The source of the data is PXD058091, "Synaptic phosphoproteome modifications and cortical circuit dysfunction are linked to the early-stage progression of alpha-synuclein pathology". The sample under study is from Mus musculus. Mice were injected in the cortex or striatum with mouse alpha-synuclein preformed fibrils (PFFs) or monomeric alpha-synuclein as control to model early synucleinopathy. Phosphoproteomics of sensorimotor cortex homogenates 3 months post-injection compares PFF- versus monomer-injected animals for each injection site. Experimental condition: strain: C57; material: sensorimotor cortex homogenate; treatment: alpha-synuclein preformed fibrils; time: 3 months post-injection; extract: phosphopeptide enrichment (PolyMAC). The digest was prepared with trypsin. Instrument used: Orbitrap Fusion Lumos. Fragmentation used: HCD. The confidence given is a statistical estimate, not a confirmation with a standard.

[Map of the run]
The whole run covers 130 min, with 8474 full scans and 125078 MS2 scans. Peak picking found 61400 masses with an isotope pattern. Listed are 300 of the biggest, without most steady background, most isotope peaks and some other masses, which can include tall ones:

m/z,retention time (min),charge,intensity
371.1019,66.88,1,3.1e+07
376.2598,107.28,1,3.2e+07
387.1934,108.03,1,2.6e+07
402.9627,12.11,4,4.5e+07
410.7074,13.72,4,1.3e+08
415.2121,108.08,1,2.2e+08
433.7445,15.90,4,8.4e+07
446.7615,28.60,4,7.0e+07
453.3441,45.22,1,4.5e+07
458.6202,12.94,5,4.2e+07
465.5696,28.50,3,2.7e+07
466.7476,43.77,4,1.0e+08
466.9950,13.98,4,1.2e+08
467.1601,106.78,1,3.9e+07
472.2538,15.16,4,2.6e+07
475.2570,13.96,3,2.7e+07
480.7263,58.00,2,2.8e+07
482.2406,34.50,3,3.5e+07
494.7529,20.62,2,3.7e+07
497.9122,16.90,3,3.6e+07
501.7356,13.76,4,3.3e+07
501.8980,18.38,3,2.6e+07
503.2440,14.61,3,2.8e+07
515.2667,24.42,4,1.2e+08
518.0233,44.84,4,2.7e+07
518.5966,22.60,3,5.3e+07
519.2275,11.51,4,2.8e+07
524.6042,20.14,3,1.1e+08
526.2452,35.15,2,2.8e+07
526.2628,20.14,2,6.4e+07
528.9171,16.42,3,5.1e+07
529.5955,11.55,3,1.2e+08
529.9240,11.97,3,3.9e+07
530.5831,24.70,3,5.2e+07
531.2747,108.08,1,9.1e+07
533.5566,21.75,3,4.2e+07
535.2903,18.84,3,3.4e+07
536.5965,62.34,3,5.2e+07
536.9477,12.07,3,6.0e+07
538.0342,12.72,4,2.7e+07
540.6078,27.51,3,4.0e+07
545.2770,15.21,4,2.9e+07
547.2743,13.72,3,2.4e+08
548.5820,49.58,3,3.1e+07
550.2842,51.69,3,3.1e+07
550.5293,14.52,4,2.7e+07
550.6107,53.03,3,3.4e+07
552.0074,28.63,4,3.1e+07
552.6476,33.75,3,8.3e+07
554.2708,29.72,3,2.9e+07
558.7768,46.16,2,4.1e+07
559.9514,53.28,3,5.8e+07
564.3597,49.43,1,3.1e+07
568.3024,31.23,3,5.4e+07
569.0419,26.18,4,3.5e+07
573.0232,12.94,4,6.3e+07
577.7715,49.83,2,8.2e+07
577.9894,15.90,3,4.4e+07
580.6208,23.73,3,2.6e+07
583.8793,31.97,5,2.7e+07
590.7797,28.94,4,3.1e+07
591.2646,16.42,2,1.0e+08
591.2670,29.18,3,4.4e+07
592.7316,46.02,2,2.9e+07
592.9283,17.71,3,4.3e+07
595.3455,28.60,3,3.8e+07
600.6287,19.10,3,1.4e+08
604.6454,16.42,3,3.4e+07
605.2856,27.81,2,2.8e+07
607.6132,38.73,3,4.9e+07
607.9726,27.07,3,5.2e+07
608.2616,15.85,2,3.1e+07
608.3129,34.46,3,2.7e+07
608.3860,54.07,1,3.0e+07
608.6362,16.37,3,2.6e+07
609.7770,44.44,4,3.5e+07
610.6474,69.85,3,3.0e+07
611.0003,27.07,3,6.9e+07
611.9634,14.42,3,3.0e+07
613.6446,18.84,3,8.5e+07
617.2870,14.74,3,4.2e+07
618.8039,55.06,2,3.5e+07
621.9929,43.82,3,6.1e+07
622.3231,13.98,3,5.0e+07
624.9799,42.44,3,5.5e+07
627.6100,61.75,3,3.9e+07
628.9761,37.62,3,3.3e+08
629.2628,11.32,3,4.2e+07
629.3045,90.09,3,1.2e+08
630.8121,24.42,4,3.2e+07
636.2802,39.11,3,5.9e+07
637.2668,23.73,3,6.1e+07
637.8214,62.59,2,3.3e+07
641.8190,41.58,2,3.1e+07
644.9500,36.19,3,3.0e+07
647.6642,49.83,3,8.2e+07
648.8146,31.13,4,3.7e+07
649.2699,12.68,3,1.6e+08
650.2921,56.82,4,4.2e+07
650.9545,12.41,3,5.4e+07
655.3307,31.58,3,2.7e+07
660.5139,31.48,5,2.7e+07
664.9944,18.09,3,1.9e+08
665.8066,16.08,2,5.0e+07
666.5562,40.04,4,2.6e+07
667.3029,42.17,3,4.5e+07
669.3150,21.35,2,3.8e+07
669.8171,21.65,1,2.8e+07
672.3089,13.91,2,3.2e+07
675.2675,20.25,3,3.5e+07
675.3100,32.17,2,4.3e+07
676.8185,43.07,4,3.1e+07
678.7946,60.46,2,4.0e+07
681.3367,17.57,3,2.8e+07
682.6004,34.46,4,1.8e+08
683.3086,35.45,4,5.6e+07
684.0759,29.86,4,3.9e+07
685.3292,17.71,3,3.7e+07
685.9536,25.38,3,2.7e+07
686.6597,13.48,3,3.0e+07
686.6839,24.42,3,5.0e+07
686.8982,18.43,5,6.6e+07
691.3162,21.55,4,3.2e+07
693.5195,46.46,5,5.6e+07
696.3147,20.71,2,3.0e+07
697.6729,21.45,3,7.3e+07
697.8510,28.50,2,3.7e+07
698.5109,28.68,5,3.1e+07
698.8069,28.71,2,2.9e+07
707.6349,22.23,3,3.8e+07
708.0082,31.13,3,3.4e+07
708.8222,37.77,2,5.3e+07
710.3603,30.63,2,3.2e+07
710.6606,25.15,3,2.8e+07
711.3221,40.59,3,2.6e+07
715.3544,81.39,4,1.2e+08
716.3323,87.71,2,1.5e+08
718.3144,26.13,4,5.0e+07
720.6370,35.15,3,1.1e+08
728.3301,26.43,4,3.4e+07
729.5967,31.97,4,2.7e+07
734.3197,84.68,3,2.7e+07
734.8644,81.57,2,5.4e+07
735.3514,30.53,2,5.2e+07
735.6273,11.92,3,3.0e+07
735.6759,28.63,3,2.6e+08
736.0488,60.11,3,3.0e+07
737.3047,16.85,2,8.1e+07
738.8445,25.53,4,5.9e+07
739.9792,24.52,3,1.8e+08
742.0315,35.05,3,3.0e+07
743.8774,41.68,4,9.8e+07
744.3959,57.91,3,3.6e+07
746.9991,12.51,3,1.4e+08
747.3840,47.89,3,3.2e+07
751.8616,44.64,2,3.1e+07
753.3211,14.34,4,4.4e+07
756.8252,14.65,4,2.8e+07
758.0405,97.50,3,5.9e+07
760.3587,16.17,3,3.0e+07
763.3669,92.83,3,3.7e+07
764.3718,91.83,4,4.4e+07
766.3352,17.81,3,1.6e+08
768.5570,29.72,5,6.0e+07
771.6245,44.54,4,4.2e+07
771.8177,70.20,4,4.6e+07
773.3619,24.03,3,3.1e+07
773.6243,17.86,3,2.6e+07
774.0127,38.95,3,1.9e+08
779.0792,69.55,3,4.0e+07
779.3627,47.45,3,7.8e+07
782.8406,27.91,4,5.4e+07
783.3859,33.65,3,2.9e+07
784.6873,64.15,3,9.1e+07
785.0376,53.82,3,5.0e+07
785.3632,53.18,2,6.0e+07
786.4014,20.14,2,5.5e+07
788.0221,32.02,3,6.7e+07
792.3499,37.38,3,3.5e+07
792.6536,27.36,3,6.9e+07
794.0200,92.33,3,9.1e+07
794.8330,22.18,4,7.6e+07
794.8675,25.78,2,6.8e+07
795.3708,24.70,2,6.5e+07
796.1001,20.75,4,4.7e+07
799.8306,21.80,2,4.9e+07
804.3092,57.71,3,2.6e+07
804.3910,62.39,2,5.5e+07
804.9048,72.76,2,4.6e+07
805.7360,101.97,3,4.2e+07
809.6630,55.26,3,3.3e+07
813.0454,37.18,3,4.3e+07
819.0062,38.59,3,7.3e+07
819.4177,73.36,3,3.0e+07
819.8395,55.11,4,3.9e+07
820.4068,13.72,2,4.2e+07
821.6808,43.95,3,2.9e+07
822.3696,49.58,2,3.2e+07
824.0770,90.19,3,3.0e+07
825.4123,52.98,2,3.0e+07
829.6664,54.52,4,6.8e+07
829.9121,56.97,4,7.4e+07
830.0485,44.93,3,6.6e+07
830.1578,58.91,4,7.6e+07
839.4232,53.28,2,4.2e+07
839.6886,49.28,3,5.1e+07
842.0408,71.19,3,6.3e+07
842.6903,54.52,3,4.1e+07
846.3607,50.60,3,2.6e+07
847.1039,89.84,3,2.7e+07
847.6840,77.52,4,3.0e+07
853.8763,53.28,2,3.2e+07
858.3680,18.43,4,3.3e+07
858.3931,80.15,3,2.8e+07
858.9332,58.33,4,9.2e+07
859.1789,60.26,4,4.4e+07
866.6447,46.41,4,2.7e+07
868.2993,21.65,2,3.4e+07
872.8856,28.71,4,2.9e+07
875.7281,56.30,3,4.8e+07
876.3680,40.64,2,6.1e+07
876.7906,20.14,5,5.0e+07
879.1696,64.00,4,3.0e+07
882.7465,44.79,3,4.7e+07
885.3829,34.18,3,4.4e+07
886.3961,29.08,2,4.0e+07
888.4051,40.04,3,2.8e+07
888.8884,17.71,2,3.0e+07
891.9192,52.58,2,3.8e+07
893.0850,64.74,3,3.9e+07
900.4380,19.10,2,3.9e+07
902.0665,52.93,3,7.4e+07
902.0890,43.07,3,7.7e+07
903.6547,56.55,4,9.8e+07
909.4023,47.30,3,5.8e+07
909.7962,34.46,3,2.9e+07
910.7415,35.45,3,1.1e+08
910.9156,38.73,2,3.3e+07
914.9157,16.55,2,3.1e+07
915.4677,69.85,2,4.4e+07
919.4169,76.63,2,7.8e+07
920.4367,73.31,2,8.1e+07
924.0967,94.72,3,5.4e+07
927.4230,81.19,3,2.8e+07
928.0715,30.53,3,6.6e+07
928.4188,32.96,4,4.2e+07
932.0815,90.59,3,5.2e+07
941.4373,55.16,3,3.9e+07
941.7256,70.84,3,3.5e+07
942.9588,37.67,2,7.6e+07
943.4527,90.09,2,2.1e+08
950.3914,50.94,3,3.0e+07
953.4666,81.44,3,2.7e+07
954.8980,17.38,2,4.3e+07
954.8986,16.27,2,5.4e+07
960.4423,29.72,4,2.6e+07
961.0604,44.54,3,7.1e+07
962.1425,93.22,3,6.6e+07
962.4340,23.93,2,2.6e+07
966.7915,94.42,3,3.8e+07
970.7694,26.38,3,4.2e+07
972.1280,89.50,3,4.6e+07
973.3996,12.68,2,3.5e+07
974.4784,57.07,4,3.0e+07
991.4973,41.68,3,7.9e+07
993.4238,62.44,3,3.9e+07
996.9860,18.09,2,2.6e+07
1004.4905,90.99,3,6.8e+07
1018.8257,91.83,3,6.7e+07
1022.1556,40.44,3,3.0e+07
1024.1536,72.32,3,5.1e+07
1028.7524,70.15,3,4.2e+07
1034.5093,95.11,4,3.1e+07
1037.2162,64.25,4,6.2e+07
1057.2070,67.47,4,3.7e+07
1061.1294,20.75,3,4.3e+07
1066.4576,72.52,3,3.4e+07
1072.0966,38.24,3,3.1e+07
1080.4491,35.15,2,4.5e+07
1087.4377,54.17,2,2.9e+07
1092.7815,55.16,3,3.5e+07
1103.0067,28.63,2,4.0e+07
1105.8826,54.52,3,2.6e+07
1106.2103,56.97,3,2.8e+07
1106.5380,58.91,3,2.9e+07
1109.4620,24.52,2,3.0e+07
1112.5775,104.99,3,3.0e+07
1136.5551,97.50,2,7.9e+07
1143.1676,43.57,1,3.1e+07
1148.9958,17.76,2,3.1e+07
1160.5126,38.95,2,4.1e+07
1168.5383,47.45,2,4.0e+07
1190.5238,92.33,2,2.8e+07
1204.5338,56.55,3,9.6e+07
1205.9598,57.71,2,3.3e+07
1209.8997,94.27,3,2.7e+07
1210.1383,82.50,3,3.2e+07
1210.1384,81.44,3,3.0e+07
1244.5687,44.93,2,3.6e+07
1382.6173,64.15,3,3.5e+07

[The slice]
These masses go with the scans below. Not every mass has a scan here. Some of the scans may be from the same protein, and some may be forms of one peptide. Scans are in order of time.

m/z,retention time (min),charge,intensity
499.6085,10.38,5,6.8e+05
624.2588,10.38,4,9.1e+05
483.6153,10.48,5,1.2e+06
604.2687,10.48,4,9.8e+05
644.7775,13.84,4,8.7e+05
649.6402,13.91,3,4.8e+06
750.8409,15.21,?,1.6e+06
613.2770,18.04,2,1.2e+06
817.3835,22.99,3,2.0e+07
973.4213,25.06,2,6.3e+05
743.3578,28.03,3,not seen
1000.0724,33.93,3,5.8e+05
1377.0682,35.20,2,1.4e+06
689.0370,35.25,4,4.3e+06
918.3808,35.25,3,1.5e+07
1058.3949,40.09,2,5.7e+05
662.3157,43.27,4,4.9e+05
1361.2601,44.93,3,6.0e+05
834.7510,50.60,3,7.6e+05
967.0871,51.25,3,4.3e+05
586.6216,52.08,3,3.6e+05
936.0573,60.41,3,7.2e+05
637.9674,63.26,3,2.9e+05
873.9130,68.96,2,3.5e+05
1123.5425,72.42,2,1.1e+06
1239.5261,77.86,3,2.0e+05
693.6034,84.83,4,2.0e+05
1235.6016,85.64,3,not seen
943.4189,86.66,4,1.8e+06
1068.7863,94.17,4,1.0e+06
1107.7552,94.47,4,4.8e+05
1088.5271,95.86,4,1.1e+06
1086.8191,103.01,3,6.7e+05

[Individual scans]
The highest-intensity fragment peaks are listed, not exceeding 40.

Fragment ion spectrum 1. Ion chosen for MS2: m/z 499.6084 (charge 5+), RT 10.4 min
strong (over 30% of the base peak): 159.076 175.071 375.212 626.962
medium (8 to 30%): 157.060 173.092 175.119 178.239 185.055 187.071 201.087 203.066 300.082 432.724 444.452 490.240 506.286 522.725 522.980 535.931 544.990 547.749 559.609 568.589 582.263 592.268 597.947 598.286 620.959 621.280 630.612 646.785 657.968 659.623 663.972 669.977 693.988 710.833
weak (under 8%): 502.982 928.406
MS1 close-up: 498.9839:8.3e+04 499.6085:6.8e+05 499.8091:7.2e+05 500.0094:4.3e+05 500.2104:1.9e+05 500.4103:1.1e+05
Annotated peaks:
175.119  y1
506.286  y4
375.212  y6++
432.724  y7++
490.240  y8++
547.749  y9++
568.589  y14+++
592.268  y15+++
630.612  y16+++
659.623  y17+++
203.066  b2
582.263  y10-H3PO4++
646.785  y11-H3PO4++
710.833  y12-H3PO4++
185.055  b2-H2O
300.082  b3-H2O
175.071  a2
159.076  internal DA-CO
173.092  internal AE-CO
187.071  internal DA
201.087  internal AE
Rank 1: DSDAESDAGKKES(+79.97)DDDSRPPHR, probability 99%
Source protein: Microtubule cross-linking factor 3 (Mtcl3, Q6NZL0)

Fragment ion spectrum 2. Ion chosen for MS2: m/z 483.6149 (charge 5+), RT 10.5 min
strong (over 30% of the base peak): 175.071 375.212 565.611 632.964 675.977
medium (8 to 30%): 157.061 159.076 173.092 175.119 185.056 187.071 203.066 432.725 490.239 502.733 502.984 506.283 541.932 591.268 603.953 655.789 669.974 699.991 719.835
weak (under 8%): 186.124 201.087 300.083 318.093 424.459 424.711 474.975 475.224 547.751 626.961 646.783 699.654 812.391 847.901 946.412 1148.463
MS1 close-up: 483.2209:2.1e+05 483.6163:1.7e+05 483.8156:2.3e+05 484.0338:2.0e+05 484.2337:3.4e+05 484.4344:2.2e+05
Relative to scan 1, the neutral mass is about 79.97 Da lighter. Shared peaks include scan 1's b2, y1, y4, y6++, y7++, y8++ and y9++. Moved by the same mass, divided by the ion's charge: that scan's y14+++ to 541.932, y15+++ to 565.611, y16+++ to 603.953, y17+++ to 632.964.
Annotated peaks:
175.119  y1
506.283  y4
375.212  y6++
432.725  y7++
490.239  y8++
547.751  y9++
591.268  y10++
655.789  y11++
719.835  y12++
812.391  y14++
541.932  y14+++
565.611  y15+++
603.953  y16+++
632.964  y17+++
675.977  y18+++
699.654  y19+++
203.066  b2
318.093  b3
646.783  y11-H2O++
185.056  b2-H2O
300.083  b3-H2O
175.071  a2
159.076  internal DA-CO
173.092  internal AE-CO
186.124  internal GK
187.071  internal DA
201.087  internal AE
699.991  y19+++ isotope
Rank 1: DSDAESDAGKKESDDDSRPPHR, probability 99%
Source protein: Microtubule cross-linking factor 3 (Mtcl3, Q6NZL0)

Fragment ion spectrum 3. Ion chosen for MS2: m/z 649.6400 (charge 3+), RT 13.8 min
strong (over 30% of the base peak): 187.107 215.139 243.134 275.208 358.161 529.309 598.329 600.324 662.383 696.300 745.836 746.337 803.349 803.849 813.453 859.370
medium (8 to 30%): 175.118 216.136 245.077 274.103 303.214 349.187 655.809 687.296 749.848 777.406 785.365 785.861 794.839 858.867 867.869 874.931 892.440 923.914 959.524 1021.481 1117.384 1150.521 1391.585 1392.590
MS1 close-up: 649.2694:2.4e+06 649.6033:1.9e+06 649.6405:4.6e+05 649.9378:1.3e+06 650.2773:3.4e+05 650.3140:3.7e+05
Annotated peaks:
175.118  y1
959.524  y9
655.809  y12++
749.848  y14++
785.365  y15++
923.914  y18++
874.931  y18-H3PO4++
785.861  y15++ isotope
Rank 1: VGGYATSPSS(+79.97)PKKEASSGR at M+1, probability 60%; VGGYATSPS(+79.97)SPKKEASSGR at M+1, probability 15%; VGGYATS(+79.97)PSSPKKEASSGR at M+1, probability 5%; VGGYATSPSSPKKEAS(+79.97)SGR at M+1, probability 5%
Source protein: Isoform 3 of Echinoderm microtubule-associated protein-like 2 (Eml2, Q7TNG5-3)

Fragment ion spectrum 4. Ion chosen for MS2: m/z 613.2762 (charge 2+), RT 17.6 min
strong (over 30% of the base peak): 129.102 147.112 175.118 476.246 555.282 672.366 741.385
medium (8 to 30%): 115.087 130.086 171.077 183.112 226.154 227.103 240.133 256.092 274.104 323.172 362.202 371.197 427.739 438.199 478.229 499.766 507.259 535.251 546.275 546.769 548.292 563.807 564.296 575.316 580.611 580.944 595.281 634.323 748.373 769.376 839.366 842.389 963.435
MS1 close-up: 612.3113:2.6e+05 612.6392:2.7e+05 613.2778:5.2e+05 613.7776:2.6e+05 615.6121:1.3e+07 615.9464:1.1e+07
Annotated peaks:
147.112  y1
362.202  y3
476.246  y4
575.316  y5
672.366  y6
839.366  y7
274.104  b3
129.102  y1-H2O
130.086  y1-NH3
741.385  y7-H3PO4
371.197  y7-H3PO4++
427.739  y8-H3PO4++
499.766  y10-H3PO4++
256.092  b3-H2O
564.296  precursor-H3PO4++
Rank 1: EGSLS(+79.97)PVNSQK, probability 99%
Source protein: E3 ubiquitin-protein ligase HECW1 (Hecw1, Q8K4P8)

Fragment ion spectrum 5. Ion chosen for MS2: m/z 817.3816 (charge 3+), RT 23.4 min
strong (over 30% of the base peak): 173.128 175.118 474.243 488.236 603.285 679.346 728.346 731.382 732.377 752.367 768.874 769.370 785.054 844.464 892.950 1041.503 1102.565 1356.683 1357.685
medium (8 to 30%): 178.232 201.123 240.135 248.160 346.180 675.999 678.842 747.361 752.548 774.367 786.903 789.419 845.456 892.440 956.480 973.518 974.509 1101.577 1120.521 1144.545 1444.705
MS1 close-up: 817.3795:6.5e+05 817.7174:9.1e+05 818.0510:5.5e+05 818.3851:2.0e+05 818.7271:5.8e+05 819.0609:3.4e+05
Annotated peaks:
175.118  y1
346.180  y3
474.243  y4
603.285  y5
731.382  y6
844.464  y7
973.518  y8
1101.577  y9
1356.683  y12
678.842  y12++
892.440  y16++
956.480  y8-NH3
1357.685  y12 isotope
Rank 1: LGTGGGGS(+79.97)PDKSPSAQELKEQGNR, probability 65%; LGT(+79.97)GGGGSPDKSPSAQELKEQGNR, probability 15%; LGTGGGGSPDKS(+79.97)PSAQELKEQGNR, probability 5%
Source protein: E3 ubiquitin-protein ligase CHIP (Stub1, Q9WUD1)

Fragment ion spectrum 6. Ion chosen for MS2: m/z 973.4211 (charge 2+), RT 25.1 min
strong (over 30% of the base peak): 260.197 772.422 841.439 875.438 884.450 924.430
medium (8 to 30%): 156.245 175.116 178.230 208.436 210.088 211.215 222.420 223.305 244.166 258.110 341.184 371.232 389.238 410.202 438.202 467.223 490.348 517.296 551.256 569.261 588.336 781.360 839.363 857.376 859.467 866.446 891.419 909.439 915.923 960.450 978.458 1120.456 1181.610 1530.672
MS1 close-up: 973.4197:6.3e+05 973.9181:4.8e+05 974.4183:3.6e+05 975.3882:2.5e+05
Annotated peaks:
260.197  y2
389.238  y3
517.296  y4
588.336  y5
772.422  y7
371.232  y3-H2O
841.439  y8-H3PO4
1181.610  y11-H3PO4
569.261  b8-H3PO4
909.439  b11-H3PO4
244.166  a3
924.430  precursor-H3PO4++
258.110  internal QE
341.184  internal PDK
Rank 1: LGTGGGGS(+79.97)PDKS(+79.97)PSAQELK, probability 70%; LGT(+79.97)GGGGSPDKS(+79.97)PSAQELK, probability 25%
Source protein: E3 ubiquitin-protein ligase CHIP (Stub1, Q9WUD1)

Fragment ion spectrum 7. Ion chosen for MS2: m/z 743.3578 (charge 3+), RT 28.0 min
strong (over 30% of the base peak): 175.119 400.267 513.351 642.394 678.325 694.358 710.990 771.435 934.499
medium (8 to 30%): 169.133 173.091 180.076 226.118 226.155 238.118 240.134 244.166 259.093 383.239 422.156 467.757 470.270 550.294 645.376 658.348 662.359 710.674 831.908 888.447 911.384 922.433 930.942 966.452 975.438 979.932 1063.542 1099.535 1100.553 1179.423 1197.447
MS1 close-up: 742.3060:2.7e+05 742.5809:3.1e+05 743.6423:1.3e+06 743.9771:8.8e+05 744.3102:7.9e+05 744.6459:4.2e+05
Annotated peaks:
175.119  y1
470.270  y4
658.348  y6
550.294  y10++
888.447  y17-H3PO4++
169.133  a2
Rank 1: VPSAPGQES(+79.97)PVPDTKSTPPTR, probability 85%
Source protein: Microtubule-associated protein 1A (Map1a, Q9QYR6)

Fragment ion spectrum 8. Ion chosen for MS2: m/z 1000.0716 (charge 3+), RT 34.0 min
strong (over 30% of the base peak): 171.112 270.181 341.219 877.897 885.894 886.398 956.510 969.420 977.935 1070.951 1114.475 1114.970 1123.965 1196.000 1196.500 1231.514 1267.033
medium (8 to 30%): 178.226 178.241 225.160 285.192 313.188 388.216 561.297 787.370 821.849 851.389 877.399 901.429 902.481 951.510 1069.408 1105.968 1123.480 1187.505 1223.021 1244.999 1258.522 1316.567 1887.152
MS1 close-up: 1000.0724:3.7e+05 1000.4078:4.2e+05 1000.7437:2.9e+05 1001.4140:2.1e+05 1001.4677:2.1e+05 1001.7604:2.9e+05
Annotated peaks:
561.297  y4
901.429  y8
851.389  y14++
171.112  b2
270.181  b3
341.219  b4
885.894  y15-H3PO4++
1123.480  y20-H3PO4++
1244.999  y21-H3PO4++
1105.968  b21-H3PO4++
886.398  y15-H3PO4++ isotope
Rank 1: GLVAAY(+79.97)SGESDS(+79.97)EEEQERGGPEREEK, probability 55%; GLVAAYS(+79.97)GESDS(+79.97)EEEQERGGPEREEK, probability 20%; GLVAAYSGES(+79.97)DS(+79.97)EEEQERGGPEREEK, probability 10%
Source protein: RNA-binding protein 10 (Rbm10, Q99KG3)

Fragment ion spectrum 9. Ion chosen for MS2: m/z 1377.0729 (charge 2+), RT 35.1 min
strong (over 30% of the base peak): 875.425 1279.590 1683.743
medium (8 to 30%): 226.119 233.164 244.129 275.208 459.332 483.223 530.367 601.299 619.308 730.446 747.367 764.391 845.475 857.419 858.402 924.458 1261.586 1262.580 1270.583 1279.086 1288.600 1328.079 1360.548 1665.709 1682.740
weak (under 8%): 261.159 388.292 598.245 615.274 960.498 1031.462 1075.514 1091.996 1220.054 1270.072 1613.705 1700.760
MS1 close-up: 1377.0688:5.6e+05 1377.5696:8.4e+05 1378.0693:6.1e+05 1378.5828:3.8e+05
Annotated peaks:
275.208  y2
388.292  y3
459.332  y4
530.367  y5
730.446  y7
845.475  y8
960.498  y9
1261.586  y12
261.159  b2
619.308  b5
747.367  b6
875.425  b7
601.299  b5-H2O
857.419  b7-H2O
858.402  b7-NH3
233.164  a2
1328.079  precursor-H3PO4++
1262.580  y12 isotope
Rank 1: FIDKDQQPS(+79.97)GS(+79.97)EGEDDDAEAALKK, probability 99%
Source protein: THUMP domain-containing protein 1 (Thumpd1, Q99J36)

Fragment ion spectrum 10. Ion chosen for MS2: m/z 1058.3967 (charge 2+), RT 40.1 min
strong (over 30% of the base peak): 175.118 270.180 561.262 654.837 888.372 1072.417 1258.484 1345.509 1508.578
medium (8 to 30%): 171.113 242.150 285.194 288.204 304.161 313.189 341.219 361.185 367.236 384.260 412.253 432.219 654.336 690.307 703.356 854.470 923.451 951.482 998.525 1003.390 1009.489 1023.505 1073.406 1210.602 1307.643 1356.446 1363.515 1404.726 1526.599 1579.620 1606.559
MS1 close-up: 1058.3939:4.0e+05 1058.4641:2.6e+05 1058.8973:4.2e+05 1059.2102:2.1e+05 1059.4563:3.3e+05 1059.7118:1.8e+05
Annotated peaks:
175.118  y1
304.161  y2
432.219  y3
561.262  y4
690.307  y5
171.113  b2
270.180  b3
341.219  b4
412.253  b5
888.372  y7-H3PO4
1003.390  y8-H3PO4
1356.446  y11-H3PO4
1606.559  y13-H3PO4
384.260  a5
242.150  internal VAA
Rank 1: GLVAAYSGES(+79.97)DS(+79.97)EEEQER, probability 40%; GLVAAY(+79.97)SGESDS(+79.97)EEEQER, probability 40%; GLVAAYS(+79.97)GESDS(+79.97)EEEQER, probability 15%
Source protein: RNA-binding protein 10 (Rbm10, Q99KG3)

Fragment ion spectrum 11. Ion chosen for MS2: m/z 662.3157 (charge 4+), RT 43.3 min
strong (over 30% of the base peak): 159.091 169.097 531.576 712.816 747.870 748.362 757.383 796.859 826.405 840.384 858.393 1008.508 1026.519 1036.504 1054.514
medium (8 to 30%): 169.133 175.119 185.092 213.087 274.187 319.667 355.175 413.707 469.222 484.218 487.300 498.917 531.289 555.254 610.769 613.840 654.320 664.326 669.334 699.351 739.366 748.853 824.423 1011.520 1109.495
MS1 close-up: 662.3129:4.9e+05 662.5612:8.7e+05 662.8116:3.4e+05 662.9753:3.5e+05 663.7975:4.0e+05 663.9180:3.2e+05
Annotated peaks:
175.119  y1
274.187  y2
531.289  y4
757.383  y6
1109.495  y9
555.254  y9++
712.816  y11++
796.859  y13++
531.576  y13+++
858.393  b8
1054.514  b10
739.366  y6-H2O
826.405  y7-H3PO4
413.707  y7-H3PO4++
1011.520  y9-H3PO4
610.769  y10-H2O++
747.870  y13-H3PO4++
213.087  b2-H2O
654.320  b6-H2O
840.384  b8-H2O
469.222  b9-H2O++
1036.504  b10-H2O
1026.519  a10
169.097  internal PA
185.092  internal SP
355.175  internal PAW
484.218  internal PAWE
669.334  internal PAWEGK
159.091  W immonium
Rank 1: ETSPTRGEPVPAWEGKS(+79.97)PEQEVR, probability 90%
Source protein: Microtubule-associated protein 1A (Map1a, Q9QYR6)

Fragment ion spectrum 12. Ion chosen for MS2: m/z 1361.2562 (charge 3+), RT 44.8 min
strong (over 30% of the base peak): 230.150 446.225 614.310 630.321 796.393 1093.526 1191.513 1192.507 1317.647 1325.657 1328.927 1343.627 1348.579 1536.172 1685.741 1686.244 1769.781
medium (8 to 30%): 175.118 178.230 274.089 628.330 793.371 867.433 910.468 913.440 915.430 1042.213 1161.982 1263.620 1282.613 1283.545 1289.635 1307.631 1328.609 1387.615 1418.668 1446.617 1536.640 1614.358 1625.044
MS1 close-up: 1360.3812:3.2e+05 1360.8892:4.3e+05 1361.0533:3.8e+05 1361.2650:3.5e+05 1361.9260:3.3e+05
Annotated peaks:
175.118  y1
630.321  y5
1191.513  y10
1387.615  y12
230.150  b2
446.225  b4
614.310  b6
913.440  b9
796.393  y7-H3PO4
867.433  y8-H3PO4
1093.526  y10-H3PO4
1289.635  y12-H3PO4
1418.668  y13-H3PO4
1283.545  y22-H3PO4++
1192.507  y10 isotope
Rank 1: TKTDPAPMAPPPRGEEEEEEEEDEPVPEAPS(+79.97)PTQER at M+1, probability 90%
Source protein: CAP-Gly domain-containing linker protein 3 (Clip3, B9EHT4)

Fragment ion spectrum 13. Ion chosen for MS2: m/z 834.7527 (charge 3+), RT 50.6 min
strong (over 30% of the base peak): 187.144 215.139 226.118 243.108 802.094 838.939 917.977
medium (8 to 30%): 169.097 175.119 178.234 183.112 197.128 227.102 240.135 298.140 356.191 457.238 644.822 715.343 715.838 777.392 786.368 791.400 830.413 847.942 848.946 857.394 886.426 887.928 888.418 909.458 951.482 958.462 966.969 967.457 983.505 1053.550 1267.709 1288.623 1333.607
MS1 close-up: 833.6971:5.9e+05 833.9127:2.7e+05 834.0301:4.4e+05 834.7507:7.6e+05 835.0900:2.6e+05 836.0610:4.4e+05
Annotated peaks:
1267.709  y10
887.928  y14++
966.969  y16++
215.139  b2
457.238  b4
838.939  y14-H3PO4++
917.977  y16-H3PO4++
958.462  y16-NH3++
197.128  b2-H2O
857.394  b15-NH3++
187.144  a2
802.094  precursor-H3PO4+++
226.118  internal PQ
227.102  internal PE
243.108  internal NQ
356.191  internal LNQ
Rank 1: TLNQLGTPQDS(+79.97)PELRQQLQQK, probability 90%
Source protein: Syntaxin-7 (Stx7, Q8BH40)

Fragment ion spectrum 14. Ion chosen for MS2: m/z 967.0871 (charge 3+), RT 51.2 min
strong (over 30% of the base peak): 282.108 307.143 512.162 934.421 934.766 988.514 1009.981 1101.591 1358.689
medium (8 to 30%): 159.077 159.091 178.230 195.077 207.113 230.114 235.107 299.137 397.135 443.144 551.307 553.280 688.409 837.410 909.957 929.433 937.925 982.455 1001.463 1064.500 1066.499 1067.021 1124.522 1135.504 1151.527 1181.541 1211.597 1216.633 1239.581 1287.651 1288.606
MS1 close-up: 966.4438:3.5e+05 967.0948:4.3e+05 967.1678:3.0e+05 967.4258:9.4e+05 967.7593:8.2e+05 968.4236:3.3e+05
Annotated peaks:
688.409  y5
988.514  y8
1101.591  y9
551.307  y9++
1216.633  y10
1287.651  y11
1358.689  y12
837.410  y14++
1009.981  y18++
1181.541  y21++
159.077  b2
929.433  y16-NH3++
1001.463  y18-NH3++
934.421  precursor-H3PO4+++
159.091  W immonium
Rank 1: SAS(+79.97)PDDDLGSSNWEAADLGNEERKQK, probability 90%
Source protein: Small acidic protein (Smap, Q9R0P4)

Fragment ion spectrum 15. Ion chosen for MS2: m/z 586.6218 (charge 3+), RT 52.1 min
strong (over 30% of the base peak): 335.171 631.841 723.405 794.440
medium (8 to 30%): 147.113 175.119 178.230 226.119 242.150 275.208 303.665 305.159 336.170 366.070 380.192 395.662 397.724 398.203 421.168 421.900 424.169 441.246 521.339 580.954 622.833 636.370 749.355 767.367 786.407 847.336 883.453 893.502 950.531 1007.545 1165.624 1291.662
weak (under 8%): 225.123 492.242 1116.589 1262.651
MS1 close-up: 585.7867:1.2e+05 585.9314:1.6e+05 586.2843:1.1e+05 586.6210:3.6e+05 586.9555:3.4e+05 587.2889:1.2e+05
Annotated peaks:
147.113  y1
275.208  y2
521.339  y4
636.370  y5
723.405  y6
794.440  y7
397.724  y7++
893.502  y8
950.531  y9
1007.545  y10
1165.624  y12
631.841  y13++
622.833  y13-H2O++
366.070  b3-NH3
398.203  b4-H3PO4
767.367  b9-H3PO4
847.336  b9-H2O
421.168  internal ASDF
Rank 1: QS(+79.97)SLPGTGGVASDFVKK, probability 60%; QSS(+79.97)LPGTGGVASDFVKK, probability 35%
Source protein: Serine/threonine-protein kinase WNK2 (Wnk2, Q3UH66)

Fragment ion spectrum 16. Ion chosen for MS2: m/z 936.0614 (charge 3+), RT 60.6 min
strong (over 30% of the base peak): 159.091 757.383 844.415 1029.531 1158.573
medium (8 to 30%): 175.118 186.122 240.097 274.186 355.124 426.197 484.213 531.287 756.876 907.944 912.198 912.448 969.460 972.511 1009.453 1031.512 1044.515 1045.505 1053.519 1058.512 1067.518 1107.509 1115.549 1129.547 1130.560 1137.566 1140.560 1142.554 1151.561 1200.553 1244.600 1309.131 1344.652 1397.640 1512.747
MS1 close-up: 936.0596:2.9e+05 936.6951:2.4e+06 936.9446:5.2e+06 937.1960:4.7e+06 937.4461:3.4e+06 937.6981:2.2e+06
Against scan 11, this peptide measures about 159.93 Da heavier. The peaks in common include that scan's y1, y2, y4 and y6.
Annotated peaks:
175.118  y1
274.186  y2
531.287  y4
757.383  y6
844.415  y7
972.511  y8
1029.531  y9
1158.573  y10
1344.652  y11
1512.747  y13
756.876  y13++
1140.560  y10-H2O
1107.509  y19-H2O++
186.122  internal GK
159.091  W immonium
Rank 1: ET(+79.97)S(+79.97)PT(+79.97)RGEPVPAWEGKSPEQEVR, probability 55%
Source protein: Microtubule-associated protein 1A (Map1a, Q9QYR6), if the peptide is right

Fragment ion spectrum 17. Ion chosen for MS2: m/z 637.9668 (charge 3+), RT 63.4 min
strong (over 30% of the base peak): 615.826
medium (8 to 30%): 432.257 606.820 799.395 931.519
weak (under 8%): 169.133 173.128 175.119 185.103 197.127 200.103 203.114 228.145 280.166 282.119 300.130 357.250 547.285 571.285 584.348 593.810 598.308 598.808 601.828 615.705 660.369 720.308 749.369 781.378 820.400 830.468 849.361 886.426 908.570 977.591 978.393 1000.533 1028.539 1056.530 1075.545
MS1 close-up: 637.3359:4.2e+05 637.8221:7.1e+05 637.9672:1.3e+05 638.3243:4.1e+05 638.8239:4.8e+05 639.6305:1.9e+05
Annotated peaks:
175.119  y1
720.308  y5
978.393  y7
228.145  b2
749.369  b6
820.400  b7
Rank 1: RAS(+79.97)LLQAIEEC(+57.02)QQER at M+1, probability 80%
Source protein: Tripartite motif-containing protein 46 (Trim46, Q7TNM2), if the peptide is right

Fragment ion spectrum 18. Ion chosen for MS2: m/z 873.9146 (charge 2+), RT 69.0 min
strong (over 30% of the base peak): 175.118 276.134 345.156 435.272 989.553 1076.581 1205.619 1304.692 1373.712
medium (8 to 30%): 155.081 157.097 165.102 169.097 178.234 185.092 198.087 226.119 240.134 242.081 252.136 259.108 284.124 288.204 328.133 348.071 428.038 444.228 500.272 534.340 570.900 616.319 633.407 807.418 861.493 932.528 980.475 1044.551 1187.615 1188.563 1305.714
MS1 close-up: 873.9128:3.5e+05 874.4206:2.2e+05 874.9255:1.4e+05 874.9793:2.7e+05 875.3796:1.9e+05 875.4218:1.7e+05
Annotated peaks:
175.118  y1
288.204  y2
435.272  y3
534.340  y4
633.407  y5
861.493  y7
932.528  y8
989.553  y9
1076.581  y10
1205.619  y11
1304.692  y12
276.134  b2
1187.615  y11-H2O
1373.712  y13-H3PO4
259.108  b2-NH3
345.156  b3-H3PO4
444.228  b4-H3PO4
Rank 1: FQS(+79.97)VESGANNVVFIR, probability 99%
Source protein: THUMP domain-containing protein 1 (Thumpd1, Q99J36)

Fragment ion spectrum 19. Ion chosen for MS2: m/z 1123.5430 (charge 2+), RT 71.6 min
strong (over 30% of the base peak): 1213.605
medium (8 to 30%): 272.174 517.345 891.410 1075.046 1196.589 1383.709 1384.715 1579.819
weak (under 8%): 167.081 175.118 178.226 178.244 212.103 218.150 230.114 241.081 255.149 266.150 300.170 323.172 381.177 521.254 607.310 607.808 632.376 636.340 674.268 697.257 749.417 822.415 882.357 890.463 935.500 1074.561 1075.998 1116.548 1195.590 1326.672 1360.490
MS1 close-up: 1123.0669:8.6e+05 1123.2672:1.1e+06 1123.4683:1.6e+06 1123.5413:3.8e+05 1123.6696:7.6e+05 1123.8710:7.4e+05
Annotated peaks:
175.118  y1
517.345  y4
632.376  y5
890.463  y7
1116.548  y9
1213.605  y10
607.310  y10++
1326.672  y11
1383.709  y12
1579.819  y14
300.170  b2
1195.590  y10-H2O
1196.589  y10-NH3
822.415  b8-H3PO4
935.500  b9-H3PO4
272.174  a2
1074.561  precursor-H3PO4++
607.808  y10++ isotope
1384.715  y12 isotope
Rank 1: WLAES(+79.97)PVGLPPEEEDKLTR, probability 99%
Source protein: Microtubule-associated protein 1A (Map1a, Q9QYR6)

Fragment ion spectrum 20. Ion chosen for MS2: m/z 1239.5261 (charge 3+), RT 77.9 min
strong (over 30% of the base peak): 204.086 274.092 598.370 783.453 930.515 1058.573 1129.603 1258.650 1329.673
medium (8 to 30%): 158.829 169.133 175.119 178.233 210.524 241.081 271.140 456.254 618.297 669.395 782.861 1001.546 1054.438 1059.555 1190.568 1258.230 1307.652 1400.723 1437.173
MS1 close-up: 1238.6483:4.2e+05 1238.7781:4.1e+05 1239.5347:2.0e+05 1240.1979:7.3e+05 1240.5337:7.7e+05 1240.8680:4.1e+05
Annotated peaks:
175.119  y1
598.370  y5
669.395  y6
783.453  y7
930.515  y8
1001.546  y9
1058.573  y10
1129.603  y11
1258.650  y12
1329.673  y13
1400.723  y14
271.140  b3
618.297  b6
Rank 1: GVNFAEEPMRS(+79.97)DSENGEEEEAAEAGAFNAPVINR, probability 45%; GVNFAEEPMRSDS(+79.97)ENGEEEEAAEAGAFNAPVINR, probability 45%
Source protein: cAMP-dependent protein kinase type II-beta regulatory subunit (Prkar2b, P31324)

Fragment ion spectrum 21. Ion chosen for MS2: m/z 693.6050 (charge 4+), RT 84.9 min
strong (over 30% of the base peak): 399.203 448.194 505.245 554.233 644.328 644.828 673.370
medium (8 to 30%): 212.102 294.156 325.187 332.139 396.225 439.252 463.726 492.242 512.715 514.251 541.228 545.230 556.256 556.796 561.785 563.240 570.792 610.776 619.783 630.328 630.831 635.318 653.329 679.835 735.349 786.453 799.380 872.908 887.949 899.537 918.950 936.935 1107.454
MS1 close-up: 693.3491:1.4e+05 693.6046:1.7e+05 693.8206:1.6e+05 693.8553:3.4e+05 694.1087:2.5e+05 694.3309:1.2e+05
Annotated peaks:
673.370  y6
786.453  y7
899.537  y8
294.156  b3
556.256  b5
872.908  b15++
936.935  b16++
735.349  b13-H2O++
799.380  b14-H2O++
887.949  b16-H3PO4++
325.187  internal IPN
396.225  internal PNLA
Rank 1: VGHFDPVTRS(+79.97)PLTQEQLIPNLAMK, probability 70%; VGHFDPVTRSPLT(+79.97)QEQLIPNLAMK, probability 15%; VGHFDPVT(+79.97)RSPLTQEQLIPNLAMK, probability 5%
Source protein: E3 ubiquitin-protein ligase CHIP (Stub1, Q9WUD1)

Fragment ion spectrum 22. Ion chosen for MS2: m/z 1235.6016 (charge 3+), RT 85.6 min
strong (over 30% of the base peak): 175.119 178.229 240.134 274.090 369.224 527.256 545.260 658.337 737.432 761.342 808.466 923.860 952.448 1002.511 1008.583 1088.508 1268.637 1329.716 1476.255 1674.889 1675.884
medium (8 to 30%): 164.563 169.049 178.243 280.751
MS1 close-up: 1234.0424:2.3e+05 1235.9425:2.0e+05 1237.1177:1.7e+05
Annotated peaks:
175.119  y1
369.224  y3
737.432  y7
808.466  y8
1008.583  y10
1329.716  y13
1674.889  y16
1268.637  y24++
545.260  b5
658.337  b6
1002.511  b10
1675.884  y16 isotope
Rank 1: SAEKELSSAVS(+79.97)PPNLHSDTPTFSYASLAGPTIPPR, probability 85%
Source protein: Microtubule-associated protein 1A (Map1a, Q9QYR6)

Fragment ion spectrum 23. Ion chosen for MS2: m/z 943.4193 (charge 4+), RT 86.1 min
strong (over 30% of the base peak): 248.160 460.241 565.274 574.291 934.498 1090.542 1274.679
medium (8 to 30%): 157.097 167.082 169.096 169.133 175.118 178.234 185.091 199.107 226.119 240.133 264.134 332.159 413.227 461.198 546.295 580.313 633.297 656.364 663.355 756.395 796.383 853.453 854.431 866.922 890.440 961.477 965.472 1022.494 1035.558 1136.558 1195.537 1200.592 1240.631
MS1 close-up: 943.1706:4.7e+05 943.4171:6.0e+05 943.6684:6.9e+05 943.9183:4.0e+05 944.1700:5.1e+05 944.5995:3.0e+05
Annotated peaks:
248.160  y2
460.241  y4
656.364  y6
965.472  y18++
185.091  b2
332.159  b3
461.198  b4
574.291  b5
854.431  y8-H3PO4
1136.558  y11-H3PO4
167.082  b2-H2O
756.395  b7-H3PO4
853.453  b8-H3PO4
157.097  a2
546.295  a5
169.096  internal PA
226.119  internal APG
Rank 1: SPFEIIS(+79.97)PPAS(+79.97)PPEMTGQRVPSAPGQES(+79.97)PVPDTK, probability 50%; SPFEIIS(+79.97)PPASPPEMTGQRVPS(+79.97)APGQES(+79.97)PVPDTK, probability 15%; SPFEIIS(+79.97)PPASPPEMT(+79.97)GQRVPSAPGQES(+79.97)PVPDTK, probability 5%; SPFEIISPPAS(+79.97)PPEMTGQRVPS(+79.97)APGQES(+79.97)PVPDTK, probability 5%
Source protein: Microtubule-associated protein 1A (Map1a, Q9QYR6)

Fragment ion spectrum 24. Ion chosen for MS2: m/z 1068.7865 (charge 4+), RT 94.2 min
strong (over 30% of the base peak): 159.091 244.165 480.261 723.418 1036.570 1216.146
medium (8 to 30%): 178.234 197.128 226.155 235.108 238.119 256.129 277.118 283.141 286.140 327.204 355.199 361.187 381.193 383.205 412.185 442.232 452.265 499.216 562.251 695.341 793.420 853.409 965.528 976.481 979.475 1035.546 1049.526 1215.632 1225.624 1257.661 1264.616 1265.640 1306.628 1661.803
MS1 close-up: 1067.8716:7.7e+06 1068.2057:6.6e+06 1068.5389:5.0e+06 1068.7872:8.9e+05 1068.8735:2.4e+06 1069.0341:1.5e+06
Annotated peaks:
244.165  y2
723.418  y6
965.528  y8
1036.570  y9
197.128  b2
355.199  b4
853.409  b9
1049.526  b11
979.475  b28+++
226.155  y2-H2O
1661.803  b17-NH3
327.204  a4
238.119  internal PSA-H2O
256.129  internal PSA
283.141  internal PGQ
286.140  internal STP
381.193  internal PPW
383.205  internal PWV
412.185  internal PGQE
442.232  internal PDTK
452.265  internal PPTR
480.261  internal PPWV
499.216  internal PGQES
159.091  W immonium
Rank 1: VPSAPGQESPVPDTKSTPPTRNEPTT(+79.97)PSWLAEIPPWVPK at M+1, probability 25%; VPSAPGQESPVPDTKST(+79.97)PPTRNEPTTPSWLAEIPPWVPK at M+1, probability 10%; VPSAPGQESPVPDTKSTPPTRNEPT(+79.97)TPSWLAEIPPWVPK at M+1, probability 5%; VPSAPGQESPVPDTKSTPPTRNEPTTPS(+79.97)WLAEIPPWVPK at M+1, probability 5%
Source protein: Microtubule-associated protein 1A (Map1a, Q9QYR6), if the peptide is right

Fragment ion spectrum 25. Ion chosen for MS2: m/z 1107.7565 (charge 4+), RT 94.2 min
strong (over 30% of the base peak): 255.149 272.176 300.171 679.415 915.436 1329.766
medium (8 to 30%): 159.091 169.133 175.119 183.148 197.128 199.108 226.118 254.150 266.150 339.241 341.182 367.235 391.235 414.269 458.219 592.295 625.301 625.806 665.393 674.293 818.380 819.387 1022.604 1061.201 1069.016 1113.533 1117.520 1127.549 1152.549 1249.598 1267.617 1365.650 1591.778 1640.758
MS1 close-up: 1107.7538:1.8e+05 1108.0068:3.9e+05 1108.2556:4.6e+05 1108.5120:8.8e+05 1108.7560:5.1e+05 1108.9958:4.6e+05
Annotated peaks:
175.119  y1
818.380  y7
915.436  y8
458.219  y8++
674.293  y12++
300.171  b2
1152.549  y11-H3PO4
1249.598  y12-H3PO4
625.301  y12-H3PO4++
272.176  a2
169.133  internal PV-CO
197.128  internal PV
254.150  internal PVG
266.150  internal PPA
367.235  internal PVGL
159.091  W immonium
625.806  y12-H3PO4++ isotope
Rank 1: WLAES(+79.97)PVGLPPEEEDKLTRS(+79.97)PFEIISPPAS(+79.97)PPEMTGQR, probability 25%; WLAES(+79.97)PVGLPPEEEDKLTRSPFEIIS(+79.97)PPAS(+79.97)PPEMTGQR, probability 20%; WLAESPVGLPPEEEDKLTRS(+79.97)PFEIIS(+79.97)PPAS(+79.97)PPEMTGQR, probability 5%
Source protein: Microtubule-associated protein 1A (Map1a, Q9QYR6), if the peptide is right

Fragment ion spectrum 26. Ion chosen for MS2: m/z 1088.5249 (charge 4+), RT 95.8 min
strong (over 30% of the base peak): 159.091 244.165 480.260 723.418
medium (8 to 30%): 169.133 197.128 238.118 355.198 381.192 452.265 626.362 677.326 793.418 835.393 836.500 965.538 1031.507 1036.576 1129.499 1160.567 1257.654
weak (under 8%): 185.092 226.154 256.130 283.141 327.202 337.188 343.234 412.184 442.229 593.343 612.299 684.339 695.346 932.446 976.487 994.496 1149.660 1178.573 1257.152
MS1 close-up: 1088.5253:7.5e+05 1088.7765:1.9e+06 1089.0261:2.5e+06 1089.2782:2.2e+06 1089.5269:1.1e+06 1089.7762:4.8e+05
Annotated peaks:
244.165  y2
343.234  y3
626.362  y5
723.418  y6
836.500  y7
965.538  y8
1036.576  y9
1149.660  y10
1257.152  y22++
197.128  b2
355.198  b4
1129.499  b11
226.154  y2-H2O
337.188  b4-H2O
835.393  b9-H3PO4
932.446  b10-H3PO4
1031.507  b11-H3PO4
169.133  a2
327.202  a4
185.092  internal PS
238.118  internal PSA-H2O
256.130  internal PSA
283.141  internal PGQ
381.192  internal PPW
412.184  internal PGQE
442.229  internal PDTK
480.260  internal PPWV
695.346  internal PPTRNE
159.091  W immonium
1257.654  y22++ isotope
Rank 1: VPSAPGQES(+79.97)PVPDTKST(+79.97)PPTRNEPTTPSWLAEIPPWVPK, probability 25%; VPSAPGQES(+79.97)PVPDTKSTPPTRNEPTT(+79.97)PSWLAEIPPWVPK, probability 15%; VPSAPGQES(+79.97)PVPDTKS(+79.97)TPPTRNEPTTPSWLAEIPPWVPK, probability 10%; VPSAPGQES(+79.97)PVPDT(+79.97)KSTPPTRNEPTTPSWLAEIPPWVPK, probability 5%
Source protein: Microtubule-associated protein 1A (Map1a, Q9QYR6), if the peptide is right

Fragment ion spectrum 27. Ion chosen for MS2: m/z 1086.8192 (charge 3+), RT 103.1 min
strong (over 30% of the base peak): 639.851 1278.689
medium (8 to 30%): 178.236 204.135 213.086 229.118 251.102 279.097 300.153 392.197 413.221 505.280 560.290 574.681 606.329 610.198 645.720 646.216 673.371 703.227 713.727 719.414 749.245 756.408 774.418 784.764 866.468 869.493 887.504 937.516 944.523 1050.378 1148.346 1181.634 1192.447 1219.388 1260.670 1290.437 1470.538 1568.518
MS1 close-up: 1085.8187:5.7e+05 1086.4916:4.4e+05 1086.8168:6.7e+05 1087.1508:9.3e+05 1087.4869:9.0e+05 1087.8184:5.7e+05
Annotated peaks:
204.135  y2
392.197  y4
505.280  y5
606.329  y6
719.414  y7
937.516  y9
1181.634  y11
1278.689  y12
639.851  y12++
279.097  b2
713.727  b13++
749.245  b14++
1568.518  b15
784.764  b15++
1260.670  y12-H2O
1470.538  b15-H3PO4
251.102  a2
213.086  internal DP
229.118  internal VE
300.153  internal AVE
413.221  internal PPFA
560.290  internal PPFAF
673.371  internal PPFAFL
Rank 1: YDPDSGHDS(+79.97)GAEDAAVEALPPFAFLTIGMGK, probability 45%; YDPDS(+79.97)GHDSGAEDAAVEALPPFAFLTIGMGK, probability 45%
Source protein: Tripartite motif-containing protein 46 (Trim46, Q7TNM2)

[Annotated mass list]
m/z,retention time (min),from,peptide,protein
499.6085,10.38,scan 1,DSDAESDAGKKES(+79.97)DDDSRPPHR,Mtcl3
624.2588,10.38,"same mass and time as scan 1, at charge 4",DSDAESDAGKKES(+79.97)DDDSRPPHR,Mtcl3
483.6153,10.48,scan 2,DSDAESDAGKKESDDDSRPPHR,Mtcl3
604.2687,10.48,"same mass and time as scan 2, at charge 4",DSDAESDAGKKESDDDSRPPHR,Mtcl3
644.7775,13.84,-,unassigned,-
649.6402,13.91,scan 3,VGGYATSPSS(+79.97)PKKEASSGR at M+1 (site uncertain),Eml2
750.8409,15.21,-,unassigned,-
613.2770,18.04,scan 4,EGSLS(+79.97)PVNSQK,Hecw1
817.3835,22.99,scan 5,LGTGGGGS(+79.97)PDKSPSAQELKEQGNR (site uncertain),Stub1
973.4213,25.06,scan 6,LGTGGGGS(+79.97)PDKS(+79.97)PSAQELK (site uncertain),Stub1
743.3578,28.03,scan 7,VPSAPGQES(+79.97)PVPDTKSTPPTR,Map1a
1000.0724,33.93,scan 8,GLVAAY(+79.97)SGESDS(+79.97)EEEQERGGPEREEK (site uncertain),Rbm10
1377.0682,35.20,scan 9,FIDKDQQPS(+79.97)GS(+79.97)EGEDDDAEAALKK,Thumpd1
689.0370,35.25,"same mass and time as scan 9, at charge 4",FIDKDQQPS(+79.97)GS(+79.97)EGEDDDAEAALKK,Thumpd1
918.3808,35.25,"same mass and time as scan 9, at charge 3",FIDKDQQPS(+79.97)GS(+79.97)EGEDDDAEAALKK,Thumpd1
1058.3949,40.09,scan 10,GLVAAYSGES(+79.97)DS(+79.97)EEEQER (site uncertain),Rbm10
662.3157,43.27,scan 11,ETSPTRGEPVPAWEGKS(+79.97)PEQEVR,Map1a
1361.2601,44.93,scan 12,TKTDPAPMAPPPRGEEEEEEEEDEPVPEAPS(+79.97)PTQER at M+1,Clip3
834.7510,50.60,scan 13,TLNQLGTPQDS(+79.97)PELRQQLQQK,Stx7
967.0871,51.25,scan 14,SAS(+79.97)PDDDLGSSNWEAADLGNEERKQK,Smap
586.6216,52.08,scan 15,QS(+79.97)SLPGTGGVASDFVKK (site uncertain),Wnk2
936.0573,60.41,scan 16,ET(+79.97)S(+79.97)PT(+79.97)RGEPVPAWEGKSPEQEVR (uncertain),"Map1a, if the peptide is right"
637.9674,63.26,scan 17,RAS(+79.97)LLQAIEEC(+57.02)QQER at M+1 (uncertain),"Trim46, if the peptide is right"
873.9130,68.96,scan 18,FQS(+79.97)VESGANNVVFIR,Thumpd1
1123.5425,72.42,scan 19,WLAES(+79.97)PVGLPPEEEDKLTR,Map1a
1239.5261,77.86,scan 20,GVNFAEEPMRS(+79.97)DSENGEEEEAAEAGAFNAPVINR (site uncertain),Prkar2b
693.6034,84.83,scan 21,VGHFDPVTRS(+79.97)PLTQEQLIPNLAMK (site uncertain),Stub1
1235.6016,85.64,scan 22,SAEKELSSAVS(+79.97)PPNLHSDTPTFSYASLAGPTIPPR,Map1a
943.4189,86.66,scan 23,SPFEIIS(+79.97)PPAS(+79.97)PPEMTGQRVPSAPGQES(+79.97)PVPDTK (site uncertain),Map1a
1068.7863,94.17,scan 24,VPSAPGQESPVPDTKSTPPTRNEPTT(+79.97)PSWLAEIPPWVPK at M+1 (only a guess),"Map1a, if the peptide is right"
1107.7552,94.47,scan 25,WLAES(+79.97)PVGLPPEEEDKLTRS(+79.97)PFEIISPPAS(+79.97)PPEMTGQR (only a guess),"Map1a, if the peptide is right"
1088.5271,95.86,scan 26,VPSAPGQES(+79.97)PVPDTKST(+79.97)PPTRNEPTTPSWLAEIPPWVPK (only a guess),"Map1a, if the peptide is right"
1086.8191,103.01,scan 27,YDPDSGHDS(+79.97)GAEDAAVEALPPFAFLTIGMGK (site uncertain),Trim46

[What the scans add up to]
- Scans 5, 6 and 21: 3 peptides of E3 ubiquitin-protein ligase CHIP (Stub1, Q9WUD1). These scans cover residues 13-36 and 265-288 of its 304 residues.
- Scans 7, 11, 19, 22 and 23: 5 peptides of Microtubule-associated protein 1A (Map1a, Q9QYR6). These scans cover residues 1632-1654, 1743-1801 and 1983-2017 of its 2776 residues. Scans 16, 24, 25 and 26 may belong here too.
- Scans 8 and 10: 2 peptides of RNA-binding protein 10 (Rbm10, Q99KG3). These scans cover residues 727-752 of its 930 residues.
- Scans 9 and 18: 2 peptides of THUMP domain-containing protein 1 (Thumpd1, Q99J36). These scans cover residues 78-101 and 117-131 of its 350 residues.